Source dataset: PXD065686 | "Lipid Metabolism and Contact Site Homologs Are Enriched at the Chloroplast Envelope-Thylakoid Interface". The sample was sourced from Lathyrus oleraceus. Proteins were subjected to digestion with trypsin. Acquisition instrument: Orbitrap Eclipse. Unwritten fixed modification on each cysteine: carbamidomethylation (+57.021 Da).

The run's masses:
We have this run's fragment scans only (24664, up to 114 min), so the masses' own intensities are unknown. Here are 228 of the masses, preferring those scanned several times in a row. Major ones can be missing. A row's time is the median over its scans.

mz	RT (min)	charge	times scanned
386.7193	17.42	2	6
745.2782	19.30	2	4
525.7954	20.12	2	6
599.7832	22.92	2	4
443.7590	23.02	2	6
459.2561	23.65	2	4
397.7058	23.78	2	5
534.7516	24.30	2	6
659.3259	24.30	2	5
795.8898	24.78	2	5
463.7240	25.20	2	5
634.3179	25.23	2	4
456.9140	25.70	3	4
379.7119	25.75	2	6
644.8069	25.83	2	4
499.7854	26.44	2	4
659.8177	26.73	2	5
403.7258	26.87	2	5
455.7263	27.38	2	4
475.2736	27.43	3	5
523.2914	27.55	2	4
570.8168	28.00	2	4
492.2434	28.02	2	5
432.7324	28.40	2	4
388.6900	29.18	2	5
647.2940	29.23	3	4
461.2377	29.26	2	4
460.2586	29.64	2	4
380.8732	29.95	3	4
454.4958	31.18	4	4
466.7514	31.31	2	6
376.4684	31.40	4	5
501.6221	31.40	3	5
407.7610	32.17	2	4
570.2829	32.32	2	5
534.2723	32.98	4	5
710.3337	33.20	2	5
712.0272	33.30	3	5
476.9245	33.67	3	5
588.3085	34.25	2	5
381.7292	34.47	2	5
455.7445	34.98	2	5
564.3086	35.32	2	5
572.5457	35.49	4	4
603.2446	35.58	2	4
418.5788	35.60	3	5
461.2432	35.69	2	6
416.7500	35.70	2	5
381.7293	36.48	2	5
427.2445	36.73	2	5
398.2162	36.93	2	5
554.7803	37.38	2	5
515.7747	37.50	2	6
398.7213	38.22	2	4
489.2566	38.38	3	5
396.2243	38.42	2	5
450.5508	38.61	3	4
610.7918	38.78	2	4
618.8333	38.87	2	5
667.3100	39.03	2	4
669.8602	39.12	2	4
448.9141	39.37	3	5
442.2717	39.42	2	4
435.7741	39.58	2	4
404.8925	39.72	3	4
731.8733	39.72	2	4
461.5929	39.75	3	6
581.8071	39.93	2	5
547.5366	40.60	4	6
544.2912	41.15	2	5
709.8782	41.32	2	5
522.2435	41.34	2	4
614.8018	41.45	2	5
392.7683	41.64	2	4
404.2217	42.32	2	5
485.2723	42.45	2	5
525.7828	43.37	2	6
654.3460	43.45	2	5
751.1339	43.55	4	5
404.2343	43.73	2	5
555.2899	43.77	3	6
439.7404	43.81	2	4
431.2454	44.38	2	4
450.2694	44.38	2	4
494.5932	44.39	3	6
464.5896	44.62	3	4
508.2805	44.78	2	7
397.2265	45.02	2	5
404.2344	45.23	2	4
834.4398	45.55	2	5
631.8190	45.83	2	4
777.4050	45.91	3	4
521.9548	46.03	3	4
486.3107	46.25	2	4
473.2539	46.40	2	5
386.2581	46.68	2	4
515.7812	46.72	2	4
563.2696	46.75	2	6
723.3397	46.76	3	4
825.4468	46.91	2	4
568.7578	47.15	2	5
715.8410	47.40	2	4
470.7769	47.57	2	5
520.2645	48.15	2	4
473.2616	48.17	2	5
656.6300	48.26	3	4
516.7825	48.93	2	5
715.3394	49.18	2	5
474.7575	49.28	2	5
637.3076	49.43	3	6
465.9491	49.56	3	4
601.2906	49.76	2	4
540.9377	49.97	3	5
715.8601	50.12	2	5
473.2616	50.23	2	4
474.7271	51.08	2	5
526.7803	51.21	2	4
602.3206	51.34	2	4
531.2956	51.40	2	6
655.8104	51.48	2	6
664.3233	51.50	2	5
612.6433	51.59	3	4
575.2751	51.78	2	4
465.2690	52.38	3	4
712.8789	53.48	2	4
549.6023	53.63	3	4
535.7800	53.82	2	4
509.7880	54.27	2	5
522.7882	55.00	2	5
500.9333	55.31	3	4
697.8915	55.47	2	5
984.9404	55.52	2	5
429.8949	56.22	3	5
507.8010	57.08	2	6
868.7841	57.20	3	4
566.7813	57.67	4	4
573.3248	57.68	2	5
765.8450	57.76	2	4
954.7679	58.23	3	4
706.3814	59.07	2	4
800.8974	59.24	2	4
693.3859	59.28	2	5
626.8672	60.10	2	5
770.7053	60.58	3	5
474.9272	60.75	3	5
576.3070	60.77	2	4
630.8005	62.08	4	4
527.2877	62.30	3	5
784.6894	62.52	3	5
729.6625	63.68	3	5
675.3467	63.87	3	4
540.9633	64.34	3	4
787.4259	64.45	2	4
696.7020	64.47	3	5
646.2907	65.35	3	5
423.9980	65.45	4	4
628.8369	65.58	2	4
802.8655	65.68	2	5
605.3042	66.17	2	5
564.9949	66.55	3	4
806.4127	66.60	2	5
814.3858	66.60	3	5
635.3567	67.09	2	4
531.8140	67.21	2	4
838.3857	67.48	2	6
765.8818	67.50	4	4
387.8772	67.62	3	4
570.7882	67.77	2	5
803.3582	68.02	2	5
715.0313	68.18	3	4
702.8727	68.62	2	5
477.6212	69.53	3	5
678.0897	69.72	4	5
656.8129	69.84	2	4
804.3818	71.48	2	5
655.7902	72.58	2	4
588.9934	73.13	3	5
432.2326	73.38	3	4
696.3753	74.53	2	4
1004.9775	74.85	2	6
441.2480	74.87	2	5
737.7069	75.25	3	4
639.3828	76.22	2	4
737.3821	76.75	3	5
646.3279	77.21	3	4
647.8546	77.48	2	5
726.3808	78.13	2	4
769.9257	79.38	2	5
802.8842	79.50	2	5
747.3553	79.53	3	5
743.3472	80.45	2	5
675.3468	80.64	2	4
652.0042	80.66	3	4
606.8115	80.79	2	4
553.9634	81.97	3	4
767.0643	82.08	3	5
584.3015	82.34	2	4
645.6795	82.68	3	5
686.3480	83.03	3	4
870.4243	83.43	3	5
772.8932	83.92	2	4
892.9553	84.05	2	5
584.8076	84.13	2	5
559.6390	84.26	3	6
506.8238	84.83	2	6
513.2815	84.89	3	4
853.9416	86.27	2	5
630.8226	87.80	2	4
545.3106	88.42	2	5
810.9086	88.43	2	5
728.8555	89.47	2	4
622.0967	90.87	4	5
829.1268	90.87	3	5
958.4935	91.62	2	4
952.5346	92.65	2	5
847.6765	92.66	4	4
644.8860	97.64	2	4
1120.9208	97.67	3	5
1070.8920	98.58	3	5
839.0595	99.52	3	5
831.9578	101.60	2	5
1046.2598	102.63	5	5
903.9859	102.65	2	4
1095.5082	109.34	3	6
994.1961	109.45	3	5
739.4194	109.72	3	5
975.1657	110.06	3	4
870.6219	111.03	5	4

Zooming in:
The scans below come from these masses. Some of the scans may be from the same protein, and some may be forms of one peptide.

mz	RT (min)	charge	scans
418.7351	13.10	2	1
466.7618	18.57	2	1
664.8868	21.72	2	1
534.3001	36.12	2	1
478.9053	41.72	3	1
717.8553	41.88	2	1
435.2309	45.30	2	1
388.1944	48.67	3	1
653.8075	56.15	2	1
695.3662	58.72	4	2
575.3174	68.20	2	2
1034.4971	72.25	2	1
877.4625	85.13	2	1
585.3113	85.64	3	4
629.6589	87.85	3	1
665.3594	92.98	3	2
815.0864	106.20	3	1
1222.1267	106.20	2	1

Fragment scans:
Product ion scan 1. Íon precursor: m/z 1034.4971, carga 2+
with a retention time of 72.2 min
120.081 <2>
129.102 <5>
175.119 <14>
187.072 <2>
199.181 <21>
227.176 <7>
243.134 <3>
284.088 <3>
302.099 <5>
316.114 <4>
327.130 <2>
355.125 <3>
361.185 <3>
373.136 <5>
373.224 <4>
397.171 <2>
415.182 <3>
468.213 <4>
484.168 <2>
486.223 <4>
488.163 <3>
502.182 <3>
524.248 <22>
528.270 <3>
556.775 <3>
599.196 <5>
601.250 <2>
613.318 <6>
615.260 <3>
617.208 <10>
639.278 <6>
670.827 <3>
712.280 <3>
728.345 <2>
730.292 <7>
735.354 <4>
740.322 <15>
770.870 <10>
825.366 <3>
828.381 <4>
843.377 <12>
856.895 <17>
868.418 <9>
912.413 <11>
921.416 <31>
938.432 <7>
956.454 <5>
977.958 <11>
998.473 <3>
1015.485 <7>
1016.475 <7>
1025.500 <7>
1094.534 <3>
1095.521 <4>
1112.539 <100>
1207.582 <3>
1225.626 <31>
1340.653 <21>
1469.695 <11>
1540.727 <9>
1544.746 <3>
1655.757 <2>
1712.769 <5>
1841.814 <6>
Assignments: immonium F = 120.08, y1 = 175.12, internal EG = 187.07, a2 = 199.18, b2 = 227.18, internal IE = 243.13, internal EGD-H2O = 284.09, internal EGD = 302.10, internal DAE = 316.11, y3 = 361.19, internal EGDA = 373.14, internal PFK = 373.22, internal IEGD = 415.18, y4 = 524.25, b5 = 528.27, y9²⁺ = 556.78, y10²⁺ = 613.32, y5 = 639.28, y11²⁺ = 670.83, b7 = 728.35, y12²⁺ = 735.35, y6 = 740.32, y13²⁺ = 770.87, b8-H2O = 825.37, y14²⁺ = 828.38, b8 = 843.38, y15²⁺ = 856.90, y7 = 868.42, y16-H2O²⁺ = 912.41, y16²⁺ = 921.42, b9 = 956.45, y17²⁺ = 977.96, y8-NH3 = 998.47, y8 = 1015.49, p-H2O²⁺ = 1025.50, y9-H2O = 1094.53, y9-NH3 = 1095.52, y9 = 1112.54, y10 = 1225.63, y11 = 1340.65, y12 = 1469.70, y13 = 1540.73, b14 = 1544.75, y14 = 1655.76, y15 = 1712.77, y16 = 1841.81
Hits:
1) IIEGDAEDLPFKTDYADR (prob. 99%)

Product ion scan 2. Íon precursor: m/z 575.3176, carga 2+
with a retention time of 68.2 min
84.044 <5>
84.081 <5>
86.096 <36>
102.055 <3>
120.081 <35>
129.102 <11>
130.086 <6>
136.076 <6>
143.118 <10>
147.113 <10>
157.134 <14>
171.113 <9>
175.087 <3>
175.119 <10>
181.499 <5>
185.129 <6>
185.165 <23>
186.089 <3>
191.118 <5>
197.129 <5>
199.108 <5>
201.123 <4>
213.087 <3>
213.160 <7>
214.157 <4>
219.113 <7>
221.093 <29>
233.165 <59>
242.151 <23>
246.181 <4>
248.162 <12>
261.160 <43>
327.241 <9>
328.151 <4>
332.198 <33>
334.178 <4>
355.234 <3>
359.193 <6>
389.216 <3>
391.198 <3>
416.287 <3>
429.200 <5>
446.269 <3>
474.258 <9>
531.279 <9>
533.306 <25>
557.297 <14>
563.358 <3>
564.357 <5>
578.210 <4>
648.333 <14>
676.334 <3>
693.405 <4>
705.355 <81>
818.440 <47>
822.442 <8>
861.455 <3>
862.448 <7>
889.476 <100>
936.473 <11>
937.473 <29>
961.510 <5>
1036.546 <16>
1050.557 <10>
Assignments: immonium L/I = 86.10, immonium F = 120.08, internal LG-CO = 143.12, internal AL-CO = 157.13, internal LG = 171.11, y1 = 175.12, internal AL = 185.13, internal FA-CO = 191.12, internal FA = 219.11, a2 = 233.17, internal ALG = 242.15, b2 = 261.16, b3 = 332.20, internal SSAL = 359.19, internal FALG = 389.22, y4 = 446.27, y5 = 533.31, y6 = 648.33, y7 = 705.36, y8 = 818.44, y9 = 889.48, y10 = 1036.55
Hits:
1) IFALGDSSALR (prob. 99%)

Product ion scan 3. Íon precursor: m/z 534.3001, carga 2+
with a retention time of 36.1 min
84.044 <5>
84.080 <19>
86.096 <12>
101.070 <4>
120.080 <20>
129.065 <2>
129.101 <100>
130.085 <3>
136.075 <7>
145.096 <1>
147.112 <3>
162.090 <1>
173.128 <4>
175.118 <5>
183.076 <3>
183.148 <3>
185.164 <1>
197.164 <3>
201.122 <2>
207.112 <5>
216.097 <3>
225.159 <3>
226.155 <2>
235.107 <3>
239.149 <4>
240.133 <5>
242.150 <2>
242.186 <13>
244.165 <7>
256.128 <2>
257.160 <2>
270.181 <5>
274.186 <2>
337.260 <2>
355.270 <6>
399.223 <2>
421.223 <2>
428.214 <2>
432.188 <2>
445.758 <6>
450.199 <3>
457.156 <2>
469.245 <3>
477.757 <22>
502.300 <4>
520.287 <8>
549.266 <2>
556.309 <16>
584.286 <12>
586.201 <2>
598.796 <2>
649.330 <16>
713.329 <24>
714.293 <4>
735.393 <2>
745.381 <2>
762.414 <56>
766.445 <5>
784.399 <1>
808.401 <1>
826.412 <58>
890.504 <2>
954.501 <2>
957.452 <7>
Assignments: immonium E-H2O = 84.04, immonium K-NH3 = 84.08, immonium L/I = 86.10, immonium Y = 136.08, y1 = 175.12, b2-NH3 = 225.16, b2 = 242.19, y2-NH3 = 257.16, y2 = 274.19, b3-H2O = 337.26, b3 = 355.27, y3 = 421.22, y7-CH4SO²⁺ = 445.76, y7-NH3²⁺ = 469.25, y7²⁺ = 477.76, p-CH4SO²⁺ = 502.30, y4-CH4SO = 520.29, y4 = 584.29, y5-CH4SO = 649.33, y5 = 713.33, y6-CH4SO = 762.41, y6-H2O = 808.40, y6 = 826.41, y7-CH4SO = 890.50, y7 = 954.50
Hits:
1) LKLEYM(ox)VR (prob. 99%)

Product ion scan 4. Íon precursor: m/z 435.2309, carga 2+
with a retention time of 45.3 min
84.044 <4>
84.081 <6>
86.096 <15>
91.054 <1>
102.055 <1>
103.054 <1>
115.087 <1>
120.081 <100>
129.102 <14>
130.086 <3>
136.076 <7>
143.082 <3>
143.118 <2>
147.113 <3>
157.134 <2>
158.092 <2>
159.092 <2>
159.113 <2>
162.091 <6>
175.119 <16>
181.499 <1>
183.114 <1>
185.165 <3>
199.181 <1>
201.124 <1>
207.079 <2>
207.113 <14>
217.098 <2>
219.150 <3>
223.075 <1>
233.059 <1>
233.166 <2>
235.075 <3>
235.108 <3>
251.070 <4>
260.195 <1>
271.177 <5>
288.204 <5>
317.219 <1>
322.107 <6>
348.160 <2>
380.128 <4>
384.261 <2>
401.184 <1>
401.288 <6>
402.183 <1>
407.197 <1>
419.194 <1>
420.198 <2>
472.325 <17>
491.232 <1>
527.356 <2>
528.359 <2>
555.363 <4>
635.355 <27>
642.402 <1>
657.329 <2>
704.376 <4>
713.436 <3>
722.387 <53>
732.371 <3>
Assignments: immonium L/I = 86.10, immonium F = 120.08, y1-NH3 = 158.09, y1 = 175.12, internal SI-H2O = 183.11, internal SI = 201.12, a2 = 207.11, b2-H2O = 217.10, b2 = 235.11, y2-NH3 = 271.18, y2 = 288.20, internal SIM(ox) = 348.16, y5 = 635.36, y6-H2O = 704.38, y6 = 722.39
Hits:
1) FSSIM(ox)IR (prob. 50%)
2) FSSM(ox)IIR (prob. 5%)
The order of two neighbouring residues is in doubt.

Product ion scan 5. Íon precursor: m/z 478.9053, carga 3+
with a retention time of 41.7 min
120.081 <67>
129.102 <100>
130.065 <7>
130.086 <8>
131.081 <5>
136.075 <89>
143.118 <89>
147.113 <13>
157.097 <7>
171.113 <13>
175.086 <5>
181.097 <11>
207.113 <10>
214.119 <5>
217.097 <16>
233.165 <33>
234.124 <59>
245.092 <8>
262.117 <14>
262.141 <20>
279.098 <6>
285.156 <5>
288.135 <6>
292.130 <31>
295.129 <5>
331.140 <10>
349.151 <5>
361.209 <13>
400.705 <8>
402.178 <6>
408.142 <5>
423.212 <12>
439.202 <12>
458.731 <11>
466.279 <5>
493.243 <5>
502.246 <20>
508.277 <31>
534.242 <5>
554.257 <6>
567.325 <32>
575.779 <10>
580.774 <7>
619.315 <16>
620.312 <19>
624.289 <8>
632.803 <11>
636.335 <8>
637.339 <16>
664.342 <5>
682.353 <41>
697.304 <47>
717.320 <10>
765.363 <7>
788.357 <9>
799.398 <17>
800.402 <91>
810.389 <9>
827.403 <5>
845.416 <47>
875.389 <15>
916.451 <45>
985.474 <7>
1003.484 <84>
Assignments: immonium F = 120.08, y1-H2O = 129.10, y1-NH3 = 130.09, immonium Y = 136.08, a2 = 143.12, y1 = 147.11, b2 = 171.11, internal VN = 214.12, internal NF-CO = 234.12, internal NF = 262.12, internal YD = 279.10, b3 = 285.16, internal NFS-H2O = 331.14, internal NFS = 349.15, y6²⁺ = 423.21, y7²⁺ = 458.73, y3 = 466.28, y8-H2O²⁺ = 493.24, y8²⁺ = 502.25, y4 = 567.33, y9²⁺ = 575.78, y10-NH3²⁺ = 624.29, y10²⁺ = 632.80, y5-H2O = 664.34, y5 = 682.35, y6-H2O = 827.40, y6 = 845.42, y7 = 916.45, y8-H2O = 985.47, y8 = 1003.48
Hits:
1) AVNFSAYDTYRK (prob. 99%)
Looks chimeric with: GVYQFVDK, charge 2, m/z 478.25; its peaks: b2 = 157.10, y2 = 262.14, y3 = 361.21, y4 = 508.28, y5 = 636.34, y6 = 799.40

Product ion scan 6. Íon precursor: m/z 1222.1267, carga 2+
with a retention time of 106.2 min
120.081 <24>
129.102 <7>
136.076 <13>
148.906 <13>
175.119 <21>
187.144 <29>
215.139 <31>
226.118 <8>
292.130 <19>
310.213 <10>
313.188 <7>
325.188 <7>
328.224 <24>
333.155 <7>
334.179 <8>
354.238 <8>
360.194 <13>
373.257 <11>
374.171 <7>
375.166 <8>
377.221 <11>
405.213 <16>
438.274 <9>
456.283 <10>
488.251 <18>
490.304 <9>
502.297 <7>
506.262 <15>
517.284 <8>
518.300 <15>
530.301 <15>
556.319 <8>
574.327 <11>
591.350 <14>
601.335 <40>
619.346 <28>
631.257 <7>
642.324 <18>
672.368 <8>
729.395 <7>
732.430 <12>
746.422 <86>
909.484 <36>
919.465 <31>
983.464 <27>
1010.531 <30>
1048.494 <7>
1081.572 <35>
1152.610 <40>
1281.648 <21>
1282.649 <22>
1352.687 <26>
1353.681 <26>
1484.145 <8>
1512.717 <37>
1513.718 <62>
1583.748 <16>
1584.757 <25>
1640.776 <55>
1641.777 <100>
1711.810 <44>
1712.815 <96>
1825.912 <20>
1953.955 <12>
Assignments: immonium F = 120.08, immonium Y = 136.08, y1 = 175.12, a2 = 187.14, b2 = 215.14, internal YGA = 292.13, b3-H2O = 310.21, internal GAIA = 313.19, b3 = 328.22, internal LYG = 334.18, y3 = 373.26, internal PFE = 374.17, internal LYGA = 405.21, y4 = 502.30, b5-H2O = 530.30, a6 = 591.35, b6-H2O = 601.34, b6 = 619.35, y6-NH3 = 729.40, b7 = 732.43, y6 = 746.42, y7 = 909.48, y8 = 1010.53, y9 = 1081.57, y10 = 1152.61, y11 = 1281.65, y11 isotope = 1282.65, y12 = 1352.69, y12 isotope = 1353.68, y13 = 1512.72, y13 isotope = 1513.72, y14 = 1583.75, y14 isotope = 1584.76, y15 = 1640.78, y15 isotope = 1641.78, y16 = 1711.81
Hits:
1) TLLYGAIAGACAEAATYPFEVVR (prob. 99%)

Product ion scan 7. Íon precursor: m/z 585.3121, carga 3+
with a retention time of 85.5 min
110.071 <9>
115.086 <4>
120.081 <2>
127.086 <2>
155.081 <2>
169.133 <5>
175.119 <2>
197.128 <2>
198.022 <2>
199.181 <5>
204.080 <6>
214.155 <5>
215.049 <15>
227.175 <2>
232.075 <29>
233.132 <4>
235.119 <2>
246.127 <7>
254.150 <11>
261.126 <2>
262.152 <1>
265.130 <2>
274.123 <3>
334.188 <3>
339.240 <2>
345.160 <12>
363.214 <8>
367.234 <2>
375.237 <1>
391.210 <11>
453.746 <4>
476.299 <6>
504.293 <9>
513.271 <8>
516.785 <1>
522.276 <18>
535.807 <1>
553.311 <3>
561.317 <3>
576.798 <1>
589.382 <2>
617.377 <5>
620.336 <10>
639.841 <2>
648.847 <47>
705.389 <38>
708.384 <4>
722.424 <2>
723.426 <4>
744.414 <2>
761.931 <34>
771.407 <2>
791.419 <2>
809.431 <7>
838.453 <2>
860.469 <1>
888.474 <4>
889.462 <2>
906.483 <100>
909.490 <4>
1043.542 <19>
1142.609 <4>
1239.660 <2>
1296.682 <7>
Assignments: immonium H = 110.07, immonium F = 120.08, internal GP-CO = 127.09, internal GP = 155.08, internal PV-CO = 169.13, y1 = 175.12, internal PV = 197.13, internal LI-CO = 199.18, a2 = 204.08, internal LI = 227.18, b2 = 232.08, internal HP = 235.12, internal CL-CO = 246.13, internal GPV = 254.15, y2 = 262.15, internal CL = 274.12, internal PVH = 334.19, b3 = 345.16, internal IGPV = 367.23, y3 = 375.24, internal GPVH = 391.21, y7²⁺ = 453.75, y8-H2O²⁺ = 513.27, y8²⁺ = 522.28, y4 = 561.32, y10²⁺ = 620.34, y11-H2O²⁺ = 639.84, y11²⁺ = 648.85, y12²⁺ = 705.39, y5 = 708.38, y13²⁺ = 761.93, y6-H2O = 791.42, y6 = 809.43, y7-H2O = 888.47, y7-NH3 = 889.46, y7 = 906.48, y8 = 1043.54, y9 = 1142.61, y10 = 1239.66, y11 = 1296.68
Hits:
1) ACLIGPVHPTFWLSR (prob. 99%)

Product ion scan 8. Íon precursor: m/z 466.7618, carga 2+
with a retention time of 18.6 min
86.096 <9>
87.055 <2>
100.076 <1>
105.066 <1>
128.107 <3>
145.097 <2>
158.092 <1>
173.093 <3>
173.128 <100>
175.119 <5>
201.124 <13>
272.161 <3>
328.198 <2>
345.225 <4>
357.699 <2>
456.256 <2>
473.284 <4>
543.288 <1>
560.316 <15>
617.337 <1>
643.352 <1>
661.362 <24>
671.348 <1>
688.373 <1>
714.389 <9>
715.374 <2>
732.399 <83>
Assignments: immonium L/I = 86.10, internal AT-CO = 145.10, y1-NH3 = 158.09, internal AT = 173.09, a2 = 173.13, y1 = 175.12, b2 = 201.12, b3 = 272.16, y3-NH3 = 328.20, y3 = 345.23, y7-H2O²⁺ = 357.70, y4-NH3 = 456.26, y4 = 473.28, y5-NH3 = 543.29, y5 = 560.32, y6-H2O = 643.35, y6 = 661.36, y7-H2O = 714.39, y7-NH3 = 715.37, y7 = 732.40
Hits:
1) SIATSQGLR (prob. 99%)

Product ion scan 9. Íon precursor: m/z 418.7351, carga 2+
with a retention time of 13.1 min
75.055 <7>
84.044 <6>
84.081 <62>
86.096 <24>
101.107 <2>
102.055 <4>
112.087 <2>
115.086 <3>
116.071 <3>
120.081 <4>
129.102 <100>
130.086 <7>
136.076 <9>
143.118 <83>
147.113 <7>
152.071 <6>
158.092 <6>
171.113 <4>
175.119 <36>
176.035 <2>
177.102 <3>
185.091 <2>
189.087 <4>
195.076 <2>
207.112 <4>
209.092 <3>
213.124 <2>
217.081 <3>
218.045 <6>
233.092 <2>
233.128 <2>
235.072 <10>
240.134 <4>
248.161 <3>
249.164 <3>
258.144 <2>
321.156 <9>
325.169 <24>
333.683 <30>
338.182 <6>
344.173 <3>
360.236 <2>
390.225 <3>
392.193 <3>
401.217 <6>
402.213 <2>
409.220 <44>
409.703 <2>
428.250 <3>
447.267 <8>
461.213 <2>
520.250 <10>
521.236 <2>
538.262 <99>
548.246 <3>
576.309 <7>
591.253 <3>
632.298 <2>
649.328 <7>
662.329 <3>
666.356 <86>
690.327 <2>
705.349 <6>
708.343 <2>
Assignments: immonium E-H2O = 84.04, immonium K-NH3 = 84.08, immonium L/I = 86.10, immonium K = 101.11, immonium E = 102.06, immonium R-NH3 = 112.09, immonium Y = 136.08, a2 = 143.12, y1-NH3 = 158.09, b2 = 171.11, y1 = 175.12, internal KE-H2O = 240.13, internal KE = 258.14, y2-NH3 = 321.16, y5-NH3²⁺ = 325.17, y5²⁺ = 333.68, y2 = 338.18, y6²⁺ = 390.23, y3-NH3 = 392.19, y3 = 409.22, b4 = 428.25, y4-H2O = 520.25, y4-NH3 = 521.24, y4 = 538.26, y5-NH3 = 649.33, y5 = 666.36
Hits:
1) GIKEAYR (prob. 99%)

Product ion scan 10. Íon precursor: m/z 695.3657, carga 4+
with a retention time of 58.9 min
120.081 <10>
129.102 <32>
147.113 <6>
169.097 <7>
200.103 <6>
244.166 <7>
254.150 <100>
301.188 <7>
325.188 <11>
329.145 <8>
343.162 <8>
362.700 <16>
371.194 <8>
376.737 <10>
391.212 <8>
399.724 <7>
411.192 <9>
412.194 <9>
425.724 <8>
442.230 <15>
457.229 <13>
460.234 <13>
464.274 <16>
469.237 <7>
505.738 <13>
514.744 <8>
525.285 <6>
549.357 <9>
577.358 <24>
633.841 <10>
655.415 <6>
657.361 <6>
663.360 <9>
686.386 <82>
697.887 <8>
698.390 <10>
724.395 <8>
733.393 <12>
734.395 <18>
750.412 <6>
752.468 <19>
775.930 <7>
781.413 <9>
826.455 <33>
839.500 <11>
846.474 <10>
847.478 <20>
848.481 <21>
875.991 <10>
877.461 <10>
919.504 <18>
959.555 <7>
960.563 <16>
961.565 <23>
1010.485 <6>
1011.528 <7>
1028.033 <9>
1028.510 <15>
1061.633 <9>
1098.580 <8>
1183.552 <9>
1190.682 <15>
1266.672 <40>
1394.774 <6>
Assignments: y1-H2O = 129.10, y1 = 147.11, y2 = 244.17, y3 = 301.19, b6²⁺ = 362.70, y7²⁺ = 376.74, b7²⁺ = 391.21, b4 = 464.27, b9-H2O²⁺ = 505.74, b9²⁺ = 514.74, b5 = 577.36, y13²⁺ = 633.84, y6 = 655.42, y14²⁺ = 697.89, y14²⁺ isotope = 698.39, b6 = 724.40, y7 = 752.47, y16²⁺ = 775.93, b7 = 781.41, y17²⁺ = 826.46, y8 = 839.50, y18²⁺ = 875.99, y19²⁺ = 919.50, y21²⁺ = 1028.03, y11 = 1098.58, y13 = 1266.67, y14 = 1394.77
Hits:
1) RHGLIM(ox)GCSVTGVKPASGDSPLQLGPK (prob. 99%)

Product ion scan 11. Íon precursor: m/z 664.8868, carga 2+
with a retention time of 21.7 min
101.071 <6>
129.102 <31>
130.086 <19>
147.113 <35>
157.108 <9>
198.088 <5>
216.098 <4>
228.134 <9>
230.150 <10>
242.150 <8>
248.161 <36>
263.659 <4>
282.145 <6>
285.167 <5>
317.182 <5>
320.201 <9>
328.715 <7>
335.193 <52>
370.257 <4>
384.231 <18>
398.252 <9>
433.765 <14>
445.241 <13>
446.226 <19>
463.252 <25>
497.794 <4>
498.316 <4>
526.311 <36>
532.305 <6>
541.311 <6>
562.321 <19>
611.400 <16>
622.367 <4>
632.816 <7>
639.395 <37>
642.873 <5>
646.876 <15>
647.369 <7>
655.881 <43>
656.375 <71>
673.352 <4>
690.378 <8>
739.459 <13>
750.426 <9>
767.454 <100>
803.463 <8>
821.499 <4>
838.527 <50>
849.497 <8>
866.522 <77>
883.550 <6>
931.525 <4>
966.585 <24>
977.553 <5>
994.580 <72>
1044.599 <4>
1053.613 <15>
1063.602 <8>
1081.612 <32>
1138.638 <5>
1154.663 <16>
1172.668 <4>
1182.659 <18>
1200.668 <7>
Assignments: immonium Q = 101.07, y1-H2O = 129.10, y1-NH3 = 130.09, y1 = 147.11, internal QS-H2O = 198.09, internal QS = 216.10, internal QV = 228.13, y2-H2O = 230.15, internal QL = 242.15, y2 = 248.16, b2 = 285.17, y3-H2O = 317.18, b5²⁺ = 320.20, y3 = 335.19, a3 = 370.26, b6²⁺ = 384.23, b3 = 398.25, b7²⁺ = 433.77, y4-H2O = 445.24, y4-NH3 = 446.23, y4 = 463.25, b8²⁺ = 497.79, a4 = 498.32, b4 = 526.31, b9-H2O²⁺ = 532.31, b9²⁺ = 541.31, y5 = 562.32, a5 = 611.40, b5-NH3 = 622.37, b5 = 639.40, p-H2O²⁺ = 655.88, p-NH3²⁺ = 656.38, y6-NH3 = 673.35, y6 = 690.38, a6 = 739.46, b6-NH3 = 750.43, b6 = 767.45, y7 = 803.46, a7 = 838.53, b7-NH3 = 849.50, b7 = 866.52, y8 = 931.53, a8 = 966.59, b8-NH3 = 977.55, b8 = 994.58, y9 = 1044.60, a9 = 1053.61, b9-H2O = 1063.60, b9 = 1081.61, y10-H2O = 1154.66, y10 = 1172.67, b10 = 1182.66
Hits:
1) RQLQLQVQSTK (prob. 99%)

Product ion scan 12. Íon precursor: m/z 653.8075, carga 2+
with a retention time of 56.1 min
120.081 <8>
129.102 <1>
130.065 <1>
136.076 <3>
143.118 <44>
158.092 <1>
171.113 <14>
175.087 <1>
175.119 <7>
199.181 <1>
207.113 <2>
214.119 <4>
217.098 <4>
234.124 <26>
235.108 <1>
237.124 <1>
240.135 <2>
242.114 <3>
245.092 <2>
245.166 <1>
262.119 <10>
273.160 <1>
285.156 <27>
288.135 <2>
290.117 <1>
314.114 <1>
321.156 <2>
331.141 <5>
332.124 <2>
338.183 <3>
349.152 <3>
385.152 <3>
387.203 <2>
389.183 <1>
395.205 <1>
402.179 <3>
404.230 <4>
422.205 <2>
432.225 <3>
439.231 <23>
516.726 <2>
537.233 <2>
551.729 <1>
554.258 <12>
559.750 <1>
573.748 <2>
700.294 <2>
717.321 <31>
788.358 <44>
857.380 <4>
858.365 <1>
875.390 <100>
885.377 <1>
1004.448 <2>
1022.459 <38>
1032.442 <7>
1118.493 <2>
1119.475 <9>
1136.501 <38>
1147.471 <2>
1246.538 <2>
Relative to scan 5, the neutral mass is about 128.09 Da lighter. Recurring here: that scan's b2 and b3. Shifted by that mass: that scan's y3 to 338.18 (y2 here), y4 to 439.23 (y3 here), y5 to 554.26 (y4 here), y6 to 717.32 (y5 here), y7 to 788.36 (y6 here).
Assignments: immonium F = 120.08, immonium Y = 136.08, a2 = 143.12, y1-NH3 = 158.09, b2 = 171.11, y1 = 175.12, internal FS-CO = 207.11, internal VN = 214.12, internal FS-H2O = 217.10, internal NF-CO = 234.12, internal FS = 235.11, internal NF = 262.12, b3 = 285.16, y2-NH3 = 321.16, internal NFS-H2O = 331.14, y2 = 338.18, internal NFS = 349.15, a4 = 404.23, y3-NH3 = 422.21, b4 = 432.23, y3 = 439.23, y4-NH3 = 537.23, y4 = 554.26, y9-H2O²⁺ = 559.75, y5-NH3 = 700.29, y5 = 717.32, y6 = 788.36, y7-H2O = 857.38, y7-NH3 = 858.37, y7 = 875.39, y8-H2O = 1004.45, y8 = 1022.46, y9-H2O = 1118.49, y9-NH3 = 1119.48, y9 = 1136.50
Hits:
1) AVNFSAYDTYR (prob. 99%)

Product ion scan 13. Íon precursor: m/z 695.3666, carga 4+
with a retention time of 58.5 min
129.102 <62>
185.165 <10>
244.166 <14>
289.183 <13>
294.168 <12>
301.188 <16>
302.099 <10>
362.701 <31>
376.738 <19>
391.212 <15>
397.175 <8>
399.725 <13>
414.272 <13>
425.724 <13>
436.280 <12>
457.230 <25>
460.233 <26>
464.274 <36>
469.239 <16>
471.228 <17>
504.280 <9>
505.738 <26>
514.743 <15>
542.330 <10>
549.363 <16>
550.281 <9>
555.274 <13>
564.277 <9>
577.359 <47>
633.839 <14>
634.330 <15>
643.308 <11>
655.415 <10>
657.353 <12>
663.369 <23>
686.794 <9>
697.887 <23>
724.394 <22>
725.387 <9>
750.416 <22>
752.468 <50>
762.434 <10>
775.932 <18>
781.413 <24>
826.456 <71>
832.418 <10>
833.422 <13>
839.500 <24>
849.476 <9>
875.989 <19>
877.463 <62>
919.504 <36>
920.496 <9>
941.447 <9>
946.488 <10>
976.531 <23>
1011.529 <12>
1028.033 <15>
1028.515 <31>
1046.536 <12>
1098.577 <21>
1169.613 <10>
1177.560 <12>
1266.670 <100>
Same precursor as scan 10 and at about the same time. The peaks in common include scan 10's y13, y13²⁺, y14²⁺, y16²⁺, y17²⁺, y18²⁺, y19²⁺ and y21²⁺.
Assignments: y1-H2O = 129.10, y2 = 244.17, b5²⁺ = 289.18, b2 = 294.17, y3 = 301.19, b6²⁺ = 362.70, y7²⁺ = 376.74, b7²⁺ = 391.21, y4 = 414.27, a4 = 436.28, b4 = 464.27, b8²⁺ = 471.23, b9-H2O²⁺ = 505.74, b9²⁺ = 514.74, y5 = 542.33, a5 = 549.36, b10-H2O²⁺ = 555.27, b10²⁺ = 564.28, b5 = 577.36, y13²⁺ = 633.84, b12²⁺ = 643.31, y6 = 655.42, y14²⁺ = 697.89, b6 = 724.39, y7 = 752.47, y16²⁺ = 775.93, b7 = 781.41, y17²⁺ = 826.46, b16-NH3²⁺ = 832.42, y8 = 839.50, y18²⁺ = 875.99, y19²⁺ = 919.50, b8 = 941.45, y21²⁺ = 1028.03, y11 = 1098.58, y12 = 1169.61, y13 = 1266.67
Hits:
1) RHGLIM(ox)GCSVTGVKPASGDSPLQLGPK (prob. 99%)
Looks chimeric with: EGDLVDVSGTTIGK, charge 2, m/z 695.86; its peaks: b3 = 302.10, y7 = 663.37, y8 = 762.43, y9 = 877.46, y10 = 976.53

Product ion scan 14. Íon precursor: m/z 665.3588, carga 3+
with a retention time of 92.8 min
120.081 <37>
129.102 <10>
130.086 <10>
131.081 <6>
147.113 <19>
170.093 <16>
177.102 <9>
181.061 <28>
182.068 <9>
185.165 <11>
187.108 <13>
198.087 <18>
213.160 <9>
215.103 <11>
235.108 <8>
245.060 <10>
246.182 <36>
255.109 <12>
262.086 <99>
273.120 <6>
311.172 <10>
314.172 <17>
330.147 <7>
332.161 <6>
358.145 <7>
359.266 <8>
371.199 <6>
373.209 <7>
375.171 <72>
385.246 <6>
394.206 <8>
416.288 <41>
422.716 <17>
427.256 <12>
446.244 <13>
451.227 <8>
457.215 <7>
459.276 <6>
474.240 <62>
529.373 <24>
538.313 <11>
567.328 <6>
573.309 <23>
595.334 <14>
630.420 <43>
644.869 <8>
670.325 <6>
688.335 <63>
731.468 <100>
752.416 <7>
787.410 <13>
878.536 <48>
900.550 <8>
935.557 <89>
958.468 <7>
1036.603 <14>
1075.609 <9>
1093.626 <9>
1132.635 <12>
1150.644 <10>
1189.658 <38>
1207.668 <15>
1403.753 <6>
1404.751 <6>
Assignments: immonium F = 120.08, y1-H2O = 129.10, y1-NH3 = 130.09, y1 = 147.11, internal LV-CO = 185.17, internal VD-CO = 187.11, b2-CH4SO = 198.09, internal LV = 213.16, internal VD = 215.10, b2-NH3 = 245.06, y2 = 246.18, b2 = 262.09, internal GGGT = 273.12, b3-CH4SO = 311.17, internal VVD = 314.17, b3-NH3 = 358.15, y3 = 359.27, internal TTLG = 373.21, b3 = 375.17, internal TLGI = 385.25, y4 = 416.29, internal LVVD = 427.26, a4 = 446.24, b4-NH3 = 457.22, y9-H2O²⁺ = 459.28, b4 = 474.24, y5 = 529.37, y11-H2O²⁺ = 538.31, b5 = 573.31, y13-H2O²⁺ = 595.33, y6 = 630.42, y14-H2O²⁺ = 644.87, b6-H2O = 670.33, b6 = 688.34, y7 = 731.47, b7 = 787.41, y8 = 878.54, y9 = 935.56, b10 = 958.47, y10 = 1036.60, y11-H2O = 1075.61, y11 = 1093.63, y12-H2O = 1132.64, y12 = 1150.64, y13-H2O = 1189.66, y13 = 1207.67, y15-H2O = 1403.75, y15-NH3 = 1404.75
Hits:
1) NM(ox)LVVDVGGGTGFTTLGIVK (prob. 99%)

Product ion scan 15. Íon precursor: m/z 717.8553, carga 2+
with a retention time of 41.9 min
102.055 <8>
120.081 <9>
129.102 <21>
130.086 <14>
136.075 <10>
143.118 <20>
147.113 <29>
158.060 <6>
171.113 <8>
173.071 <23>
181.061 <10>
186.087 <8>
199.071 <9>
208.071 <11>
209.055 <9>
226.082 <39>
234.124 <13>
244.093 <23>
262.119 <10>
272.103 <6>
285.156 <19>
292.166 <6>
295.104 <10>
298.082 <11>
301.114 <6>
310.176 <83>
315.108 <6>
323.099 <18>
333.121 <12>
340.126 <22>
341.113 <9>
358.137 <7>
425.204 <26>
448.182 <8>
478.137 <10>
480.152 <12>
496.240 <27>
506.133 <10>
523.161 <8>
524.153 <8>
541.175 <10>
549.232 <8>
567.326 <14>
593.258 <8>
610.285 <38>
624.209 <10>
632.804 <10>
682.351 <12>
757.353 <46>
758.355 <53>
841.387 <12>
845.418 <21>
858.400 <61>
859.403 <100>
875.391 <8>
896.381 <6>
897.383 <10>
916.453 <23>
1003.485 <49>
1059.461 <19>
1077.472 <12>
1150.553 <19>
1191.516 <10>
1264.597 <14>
The same neutral mass as scan 5, in a different charge state and at about the same time. The peaks in common include scan 5's b3, y1, y4, y5, y6, y7, y8 and y10²⁺.
Assignments: immonium F = 120.08, y1-H2O = 129.10, y1-NH3 = 130.09, immonium Y = 136.08, a2 = 143.12, y1 = 147.11, b2 = 171.11, b3 = 285.16, y4 = 567.33, y10²⁺ = 632.80, y5 = 682.35, y6 = 845.42, y7 = 916.45, y8 = 1003.49, y9 = 1150.55, y10 = 1264.60
Hits:
1) AVNFSAYDTYRK (prob. 98%)

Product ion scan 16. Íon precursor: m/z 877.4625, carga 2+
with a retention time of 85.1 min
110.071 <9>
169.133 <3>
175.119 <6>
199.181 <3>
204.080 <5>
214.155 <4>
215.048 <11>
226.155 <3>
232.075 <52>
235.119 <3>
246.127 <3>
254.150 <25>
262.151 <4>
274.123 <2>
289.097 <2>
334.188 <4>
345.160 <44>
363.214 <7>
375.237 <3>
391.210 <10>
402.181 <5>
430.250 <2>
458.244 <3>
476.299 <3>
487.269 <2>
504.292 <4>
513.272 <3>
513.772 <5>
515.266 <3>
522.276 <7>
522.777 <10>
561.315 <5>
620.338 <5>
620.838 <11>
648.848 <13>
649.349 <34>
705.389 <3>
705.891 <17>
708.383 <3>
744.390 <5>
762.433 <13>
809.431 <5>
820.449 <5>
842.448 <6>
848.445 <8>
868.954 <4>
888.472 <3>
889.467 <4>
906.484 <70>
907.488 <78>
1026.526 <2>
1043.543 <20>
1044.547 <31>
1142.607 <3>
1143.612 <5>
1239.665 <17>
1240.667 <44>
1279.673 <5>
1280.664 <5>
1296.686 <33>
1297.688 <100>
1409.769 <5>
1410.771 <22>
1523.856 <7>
The same neutral mass as scan 7, at another charge and at about the same time. The peaks in common include that scan's y8, y8²⁺, y9, y10, y10²⁺, y11, y11²⁺ and y12²⁺.
Assignments: immonium H = 110.07, y1 = 175.12, a2 = 204.08, b2 = 232.08, internal HP = 235.12, internal CL-CO = 246.13, internal GPV = 254.15, y2 = 262.15, internal CL = 274.12, internal PVH = 334.19, b3 = 345.16, y3 = 375.24, internal GPVH = 391.21, a4 = 430.25, b4 = 458.24, a5 = 487.27, y8-H2O²⁺ = 513.27, b5 = 515.27, y8²⁺ = 522.28, y4 = 561.32, y10²⁺ = 620.34, y11²⁺ = 648.85, y12²⁺ = 705.39, y5 = 708.38, y6 = 809.43, a8 = 820.45, b8 = 848.45, p-NH3²⁺ = 868.95, y7-H2O = 888.47, y7 = 906.48, y7 isotope = 907.49, y8-NH3 = 1026.53, y8 = 1043.54, y9 = 1142.61, y10 = 1239.67, y11 = 1296.69, y12 = 1409.77
Hits:
1) ACLIGPVHPTFWLSR (prob. 99%)

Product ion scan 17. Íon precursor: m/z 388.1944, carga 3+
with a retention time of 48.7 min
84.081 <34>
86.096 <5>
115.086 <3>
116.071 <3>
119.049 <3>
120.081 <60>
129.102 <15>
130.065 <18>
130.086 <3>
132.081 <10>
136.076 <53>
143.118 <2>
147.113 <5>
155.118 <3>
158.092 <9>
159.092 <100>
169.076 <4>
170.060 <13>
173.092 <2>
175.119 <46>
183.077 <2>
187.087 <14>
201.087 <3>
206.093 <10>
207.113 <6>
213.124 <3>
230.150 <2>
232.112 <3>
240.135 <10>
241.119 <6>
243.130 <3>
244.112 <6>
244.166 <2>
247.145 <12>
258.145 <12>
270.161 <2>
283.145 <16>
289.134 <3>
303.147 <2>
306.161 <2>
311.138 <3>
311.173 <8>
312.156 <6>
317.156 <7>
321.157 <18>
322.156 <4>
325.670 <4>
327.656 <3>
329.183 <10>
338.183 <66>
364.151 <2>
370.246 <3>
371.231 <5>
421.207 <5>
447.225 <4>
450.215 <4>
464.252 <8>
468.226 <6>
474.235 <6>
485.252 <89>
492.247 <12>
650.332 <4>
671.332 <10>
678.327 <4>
Assignments: immonium K-NH3 = 84.08, immonium F = 120.08, immonium Y = 136.08, y1-NH3 = 158.09, immonium W = 159.09, internal EA-CO = 173.09, y1 = 175.12, internal EA-H2O = 183.08, internal EA = 201.09, a2 = 230.15, b2-H2O = 240.14, b2-NH3 = 241.12, y3²⁺ = 243.13, b2 = 258.15, internal FY-CO = 283.15, internal FY = 311.14, b3-H2O = 311.17, b3-NH3 = 312.16, y2-NH3 = 321.16, y4-NH3²⁺ = 327.66, b3 = 329.18, y2 = 338.18, internal EAY = 364.15, a4 = 464.25, y3-NH3 = 468.23, b4-H2O = 474.24, y3 = 485.25, b4 = 492.25, a5 = 650.33, y4 = 671.33, b5 = 678.33
Hits:
1) KEAYWFYR (prob. 99%)

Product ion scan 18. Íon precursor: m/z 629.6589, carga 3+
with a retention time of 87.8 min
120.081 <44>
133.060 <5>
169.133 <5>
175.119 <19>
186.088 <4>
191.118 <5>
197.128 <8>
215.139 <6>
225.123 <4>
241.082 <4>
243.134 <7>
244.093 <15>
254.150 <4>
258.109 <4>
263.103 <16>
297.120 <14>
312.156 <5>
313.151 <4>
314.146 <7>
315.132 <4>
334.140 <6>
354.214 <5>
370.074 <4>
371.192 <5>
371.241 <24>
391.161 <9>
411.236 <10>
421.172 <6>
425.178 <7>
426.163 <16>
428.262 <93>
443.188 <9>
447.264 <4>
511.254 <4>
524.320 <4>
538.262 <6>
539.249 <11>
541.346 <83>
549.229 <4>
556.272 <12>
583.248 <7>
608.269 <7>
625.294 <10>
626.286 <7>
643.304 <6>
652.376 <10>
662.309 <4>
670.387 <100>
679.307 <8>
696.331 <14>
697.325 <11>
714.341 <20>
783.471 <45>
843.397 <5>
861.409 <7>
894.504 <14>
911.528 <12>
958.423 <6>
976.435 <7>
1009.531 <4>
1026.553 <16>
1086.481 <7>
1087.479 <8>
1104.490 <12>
Assignments: immonium F = 120.08, internal PV-CO = 169.13, y1 = 175.12, b2 = 186.09, internal PV = 197.13, internal EL-CO = 215.14, internal EL-H2O = 225.12, internal EL = 243.13, internal DQ = 244.09, internal GPV = 254.15, internal QE = 258.11, internal FD = 263.10, b3-NH3 = 297.12, b3 = 314.15, internal GQE = 315.13, internal AFD = 334.14, y3-NH3 = 354.21, internal QEL = 371.19, y3 = 371.24, internal FDQ = 391.16, y4-NH3 = 411.24, internal SAFD = 421.17, b4-H2O = 425.18, b4-NH3 = 426.16, y4 = 428.26, b4 = 443.19, y8-H2O²⁺ = 447.26, y5-NH3 = 524.32, b5-H2O = 538.26, b5-NH3 = 539.25, y5 = 541.35, b5 = 556.27, b6-H2O = 625.29, b6 = 643.30, y6-H2O = 652.38, y6 = 670.39, b7-H2O = 696.33, b7 = 714.34, y7 = 783.47, b8-H2O = 843.40, b8 = 861.41, y8-NH3 = 894.50, y8 = 911.53, b9-H2O = 958.42, b9 = 976.44, y9-NH3 = 1009.53, y9 = 1026.55, b10-H2O = 1086.48, b10-H2O isotope = 1087.48, b10 = 1104.49
Hits:
1) QGQELSAFDQLELGPVR (prob. 99%)

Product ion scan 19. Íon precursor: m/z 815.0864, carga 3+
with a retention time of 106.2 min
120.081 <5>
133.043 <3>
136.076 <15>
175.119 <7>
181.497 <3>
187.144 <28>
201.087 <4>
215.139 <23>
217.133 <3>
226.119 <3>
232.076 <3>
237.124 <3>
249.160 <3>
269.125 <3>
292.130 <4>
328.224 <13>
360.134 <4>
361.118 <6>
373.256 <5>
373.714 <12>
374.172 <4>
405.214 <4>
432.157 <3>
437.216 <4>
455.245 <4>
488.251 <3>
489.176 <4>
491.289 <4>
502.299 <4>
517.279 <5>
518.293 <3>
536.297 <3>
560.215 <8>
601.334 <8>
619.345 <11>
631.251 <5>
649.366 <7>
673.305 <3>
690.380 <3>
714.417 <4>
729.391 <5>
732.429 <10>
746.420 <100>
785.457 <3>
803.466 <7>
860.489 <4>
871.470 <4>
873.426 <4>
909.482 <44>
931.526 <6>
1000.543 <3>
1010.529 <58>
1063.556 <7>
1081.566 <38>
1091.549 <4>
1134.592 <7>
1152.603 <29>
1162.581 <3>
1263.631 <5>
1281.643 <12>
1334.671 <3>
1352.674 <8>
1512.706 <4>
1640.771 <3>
The same neutral mass as scan 6, at another charge and at about the same time. The peaks in common include that scan's y7, y8, y9, y10, y11, y12, y13 and y15.
Assignments: immonium F = 120.08, immonium C(cam) = 133.04, immonium Y = 136.08, y1 = 175.12, a2 = 187.14, internal AE = 201.09, b2 = 215.14, internal AC = 232.08, internal YGA = 292.13, b3 = 328.22, internal AGAC = 360.13, internal CAE = 361.12, y3 = 373.26, y6²⁺ = 373.71, internal PFE = 374.17, internal LYGA = 405.21, internal ACAE = 432.16, y7²⁺ = 455.25, b4 = 491.29, y4 = 502.30, b6-H2O = 601.33, b6 = 619.35, y5 = 649.37, b7-H2O = 714.42, y6-NH3 = 729.39, b7 = 732.43, y6 = 746.42, b8-H2O = 785.46, b8 = 803.47, b9 = 860.49, y7 = 909.48, b10 = 931.53, y8 = 1010.53, y9-H2O = 1063.56, y9 = 1081.57, b11 = 1091.55, y10-H2O = 1134.59, y10 = 1152.60, b12 = 1162.58, y11-H2O = 1263.63, y11 = 1281.64, y12-H2O = 1334.67, y12 = 1352.67, y13 = 1512.71, y15 = 1640.77
Hits:
1) TLLYGAIAGACAEAATYPFEVVR (prob. 99%)

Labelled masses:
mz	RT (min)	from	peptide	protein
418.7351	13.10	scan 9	GIKEAYR	MPBQ/MBSQ family SAM-binding methyltransferase profile domain-containing protein (A0A9D4W4Q2)
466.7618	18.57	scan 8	SIATSQGLR	Mitochondrial adenine nucleotide transporter BTL3 (A0A9D4WUH5)
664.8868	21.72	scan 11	RQLQLQVQSTK	Mitochondrial adenine nucleotide transporter BTL3 (A0A9D4WUH5)
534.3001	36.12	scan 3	LKLEYM(ox)VR	Mitochondrial adenine nucleotide transporter BTL3 (A0A9D4WUH5)
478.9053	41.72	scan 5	AVNFSAYDTYRK	Mitochondrial adenine nucleotide transporter BTL3 (A0A9D4WUH5)
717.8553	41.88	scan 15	AVNFSAYDTYRK	Mitochondrial adenine nucleotide transporter BTL3 (A0A9D4WUH5)
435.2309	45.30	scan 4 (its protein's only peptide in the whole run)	FSSIM(ox)IR (only a guess)	Diacylglycerol O-acyltransferase (A0A9D4WUU6), if the peptide is right (rests on one peptide)
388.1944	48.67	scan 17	KEAYWFYR	MPBQ/MBSQ family SAM-binding methyltransferase profile domain-containing protein (A0A9D4W4Q2)
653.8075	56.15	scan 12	AVNFSAYDTYR	Mitochondrial adenine nucleotide transporter BTL3 (A0A9D4WUH5)
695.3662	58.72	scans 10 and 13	RHGLIM(ox)GCSVTGVKPASGDSPLQLGPK	MPBQ/MBSQ family SAM-binding methyltransferase profile domain-containing protein (A0A9D4W4Q2)
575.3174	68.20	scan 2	IFALGDSSALR	demethylphylloquinone reductase (A0A9D4VI66)
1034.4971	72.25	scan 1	IIEGDAEDLPFKTDYADR	MPBQ/MBSQ family SAM-binding methyltransferase profile domain-containing protein (A0A9D4W4Q2)
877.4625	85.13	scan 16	ACLIGPVHPTFWLSR	MPBQ/MBSQ family SAM-binding methyltransferase profile domain-containing protein (A0A9D4W4Q2)
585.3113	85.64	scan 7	ACLIGPVHPTFWLSR	MPBQ/MBSQ family SAM-binding methyltransferase profile domain-containing protein (A0A9D4W4Q2)
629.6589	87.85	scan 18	QGQELSAFDQLELGPVR	Mitochondrial adenine nucleotide transporter BTL3 (A0A9D4WUH5)
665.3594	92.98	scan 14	NM(ox)LVVDVGGGTGFTTLGIVK	MPBQ/MBSQ family SAM-binding methyltransferase profile domain-containing protein (A0A9D4W4Q2)
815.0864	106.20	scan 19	TLLYGAIAGACAEAATYPFEVVR	Mitochondrial adenine nucleotide transporter BTL3 (A0A9D4WUH5)
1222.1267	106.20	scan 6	TLLYGAIAGACAEAATYPFEVVR	Mitochondrial adenine nucleotide transporter BTL3 (A0A9D4WUH5)

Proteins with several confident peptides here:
- Scans 1, 7, 9, 10, 13, 14, 16 and 17: 6 peptides of MPBQ/MBSQ family SAM-binding methyltransferase profile domain-containing protein (KIW84_061622, A0A9D4W4Q2). These scans cover residues 81-88, 121-140, 171-188, 204-210, 218-232 and 274-300 of its 347 residues.
- Scans 3, 5, 6, 8, 11, 12, 15, 18 and 19: 7 peptides of Mitochondrial adenine nucleotide transporter BTL3 (KIW84_054018, A0A9D4WUH5). These scans cover residues 154-161, 173-181, 199-210 and 323-373 of its 424 residues.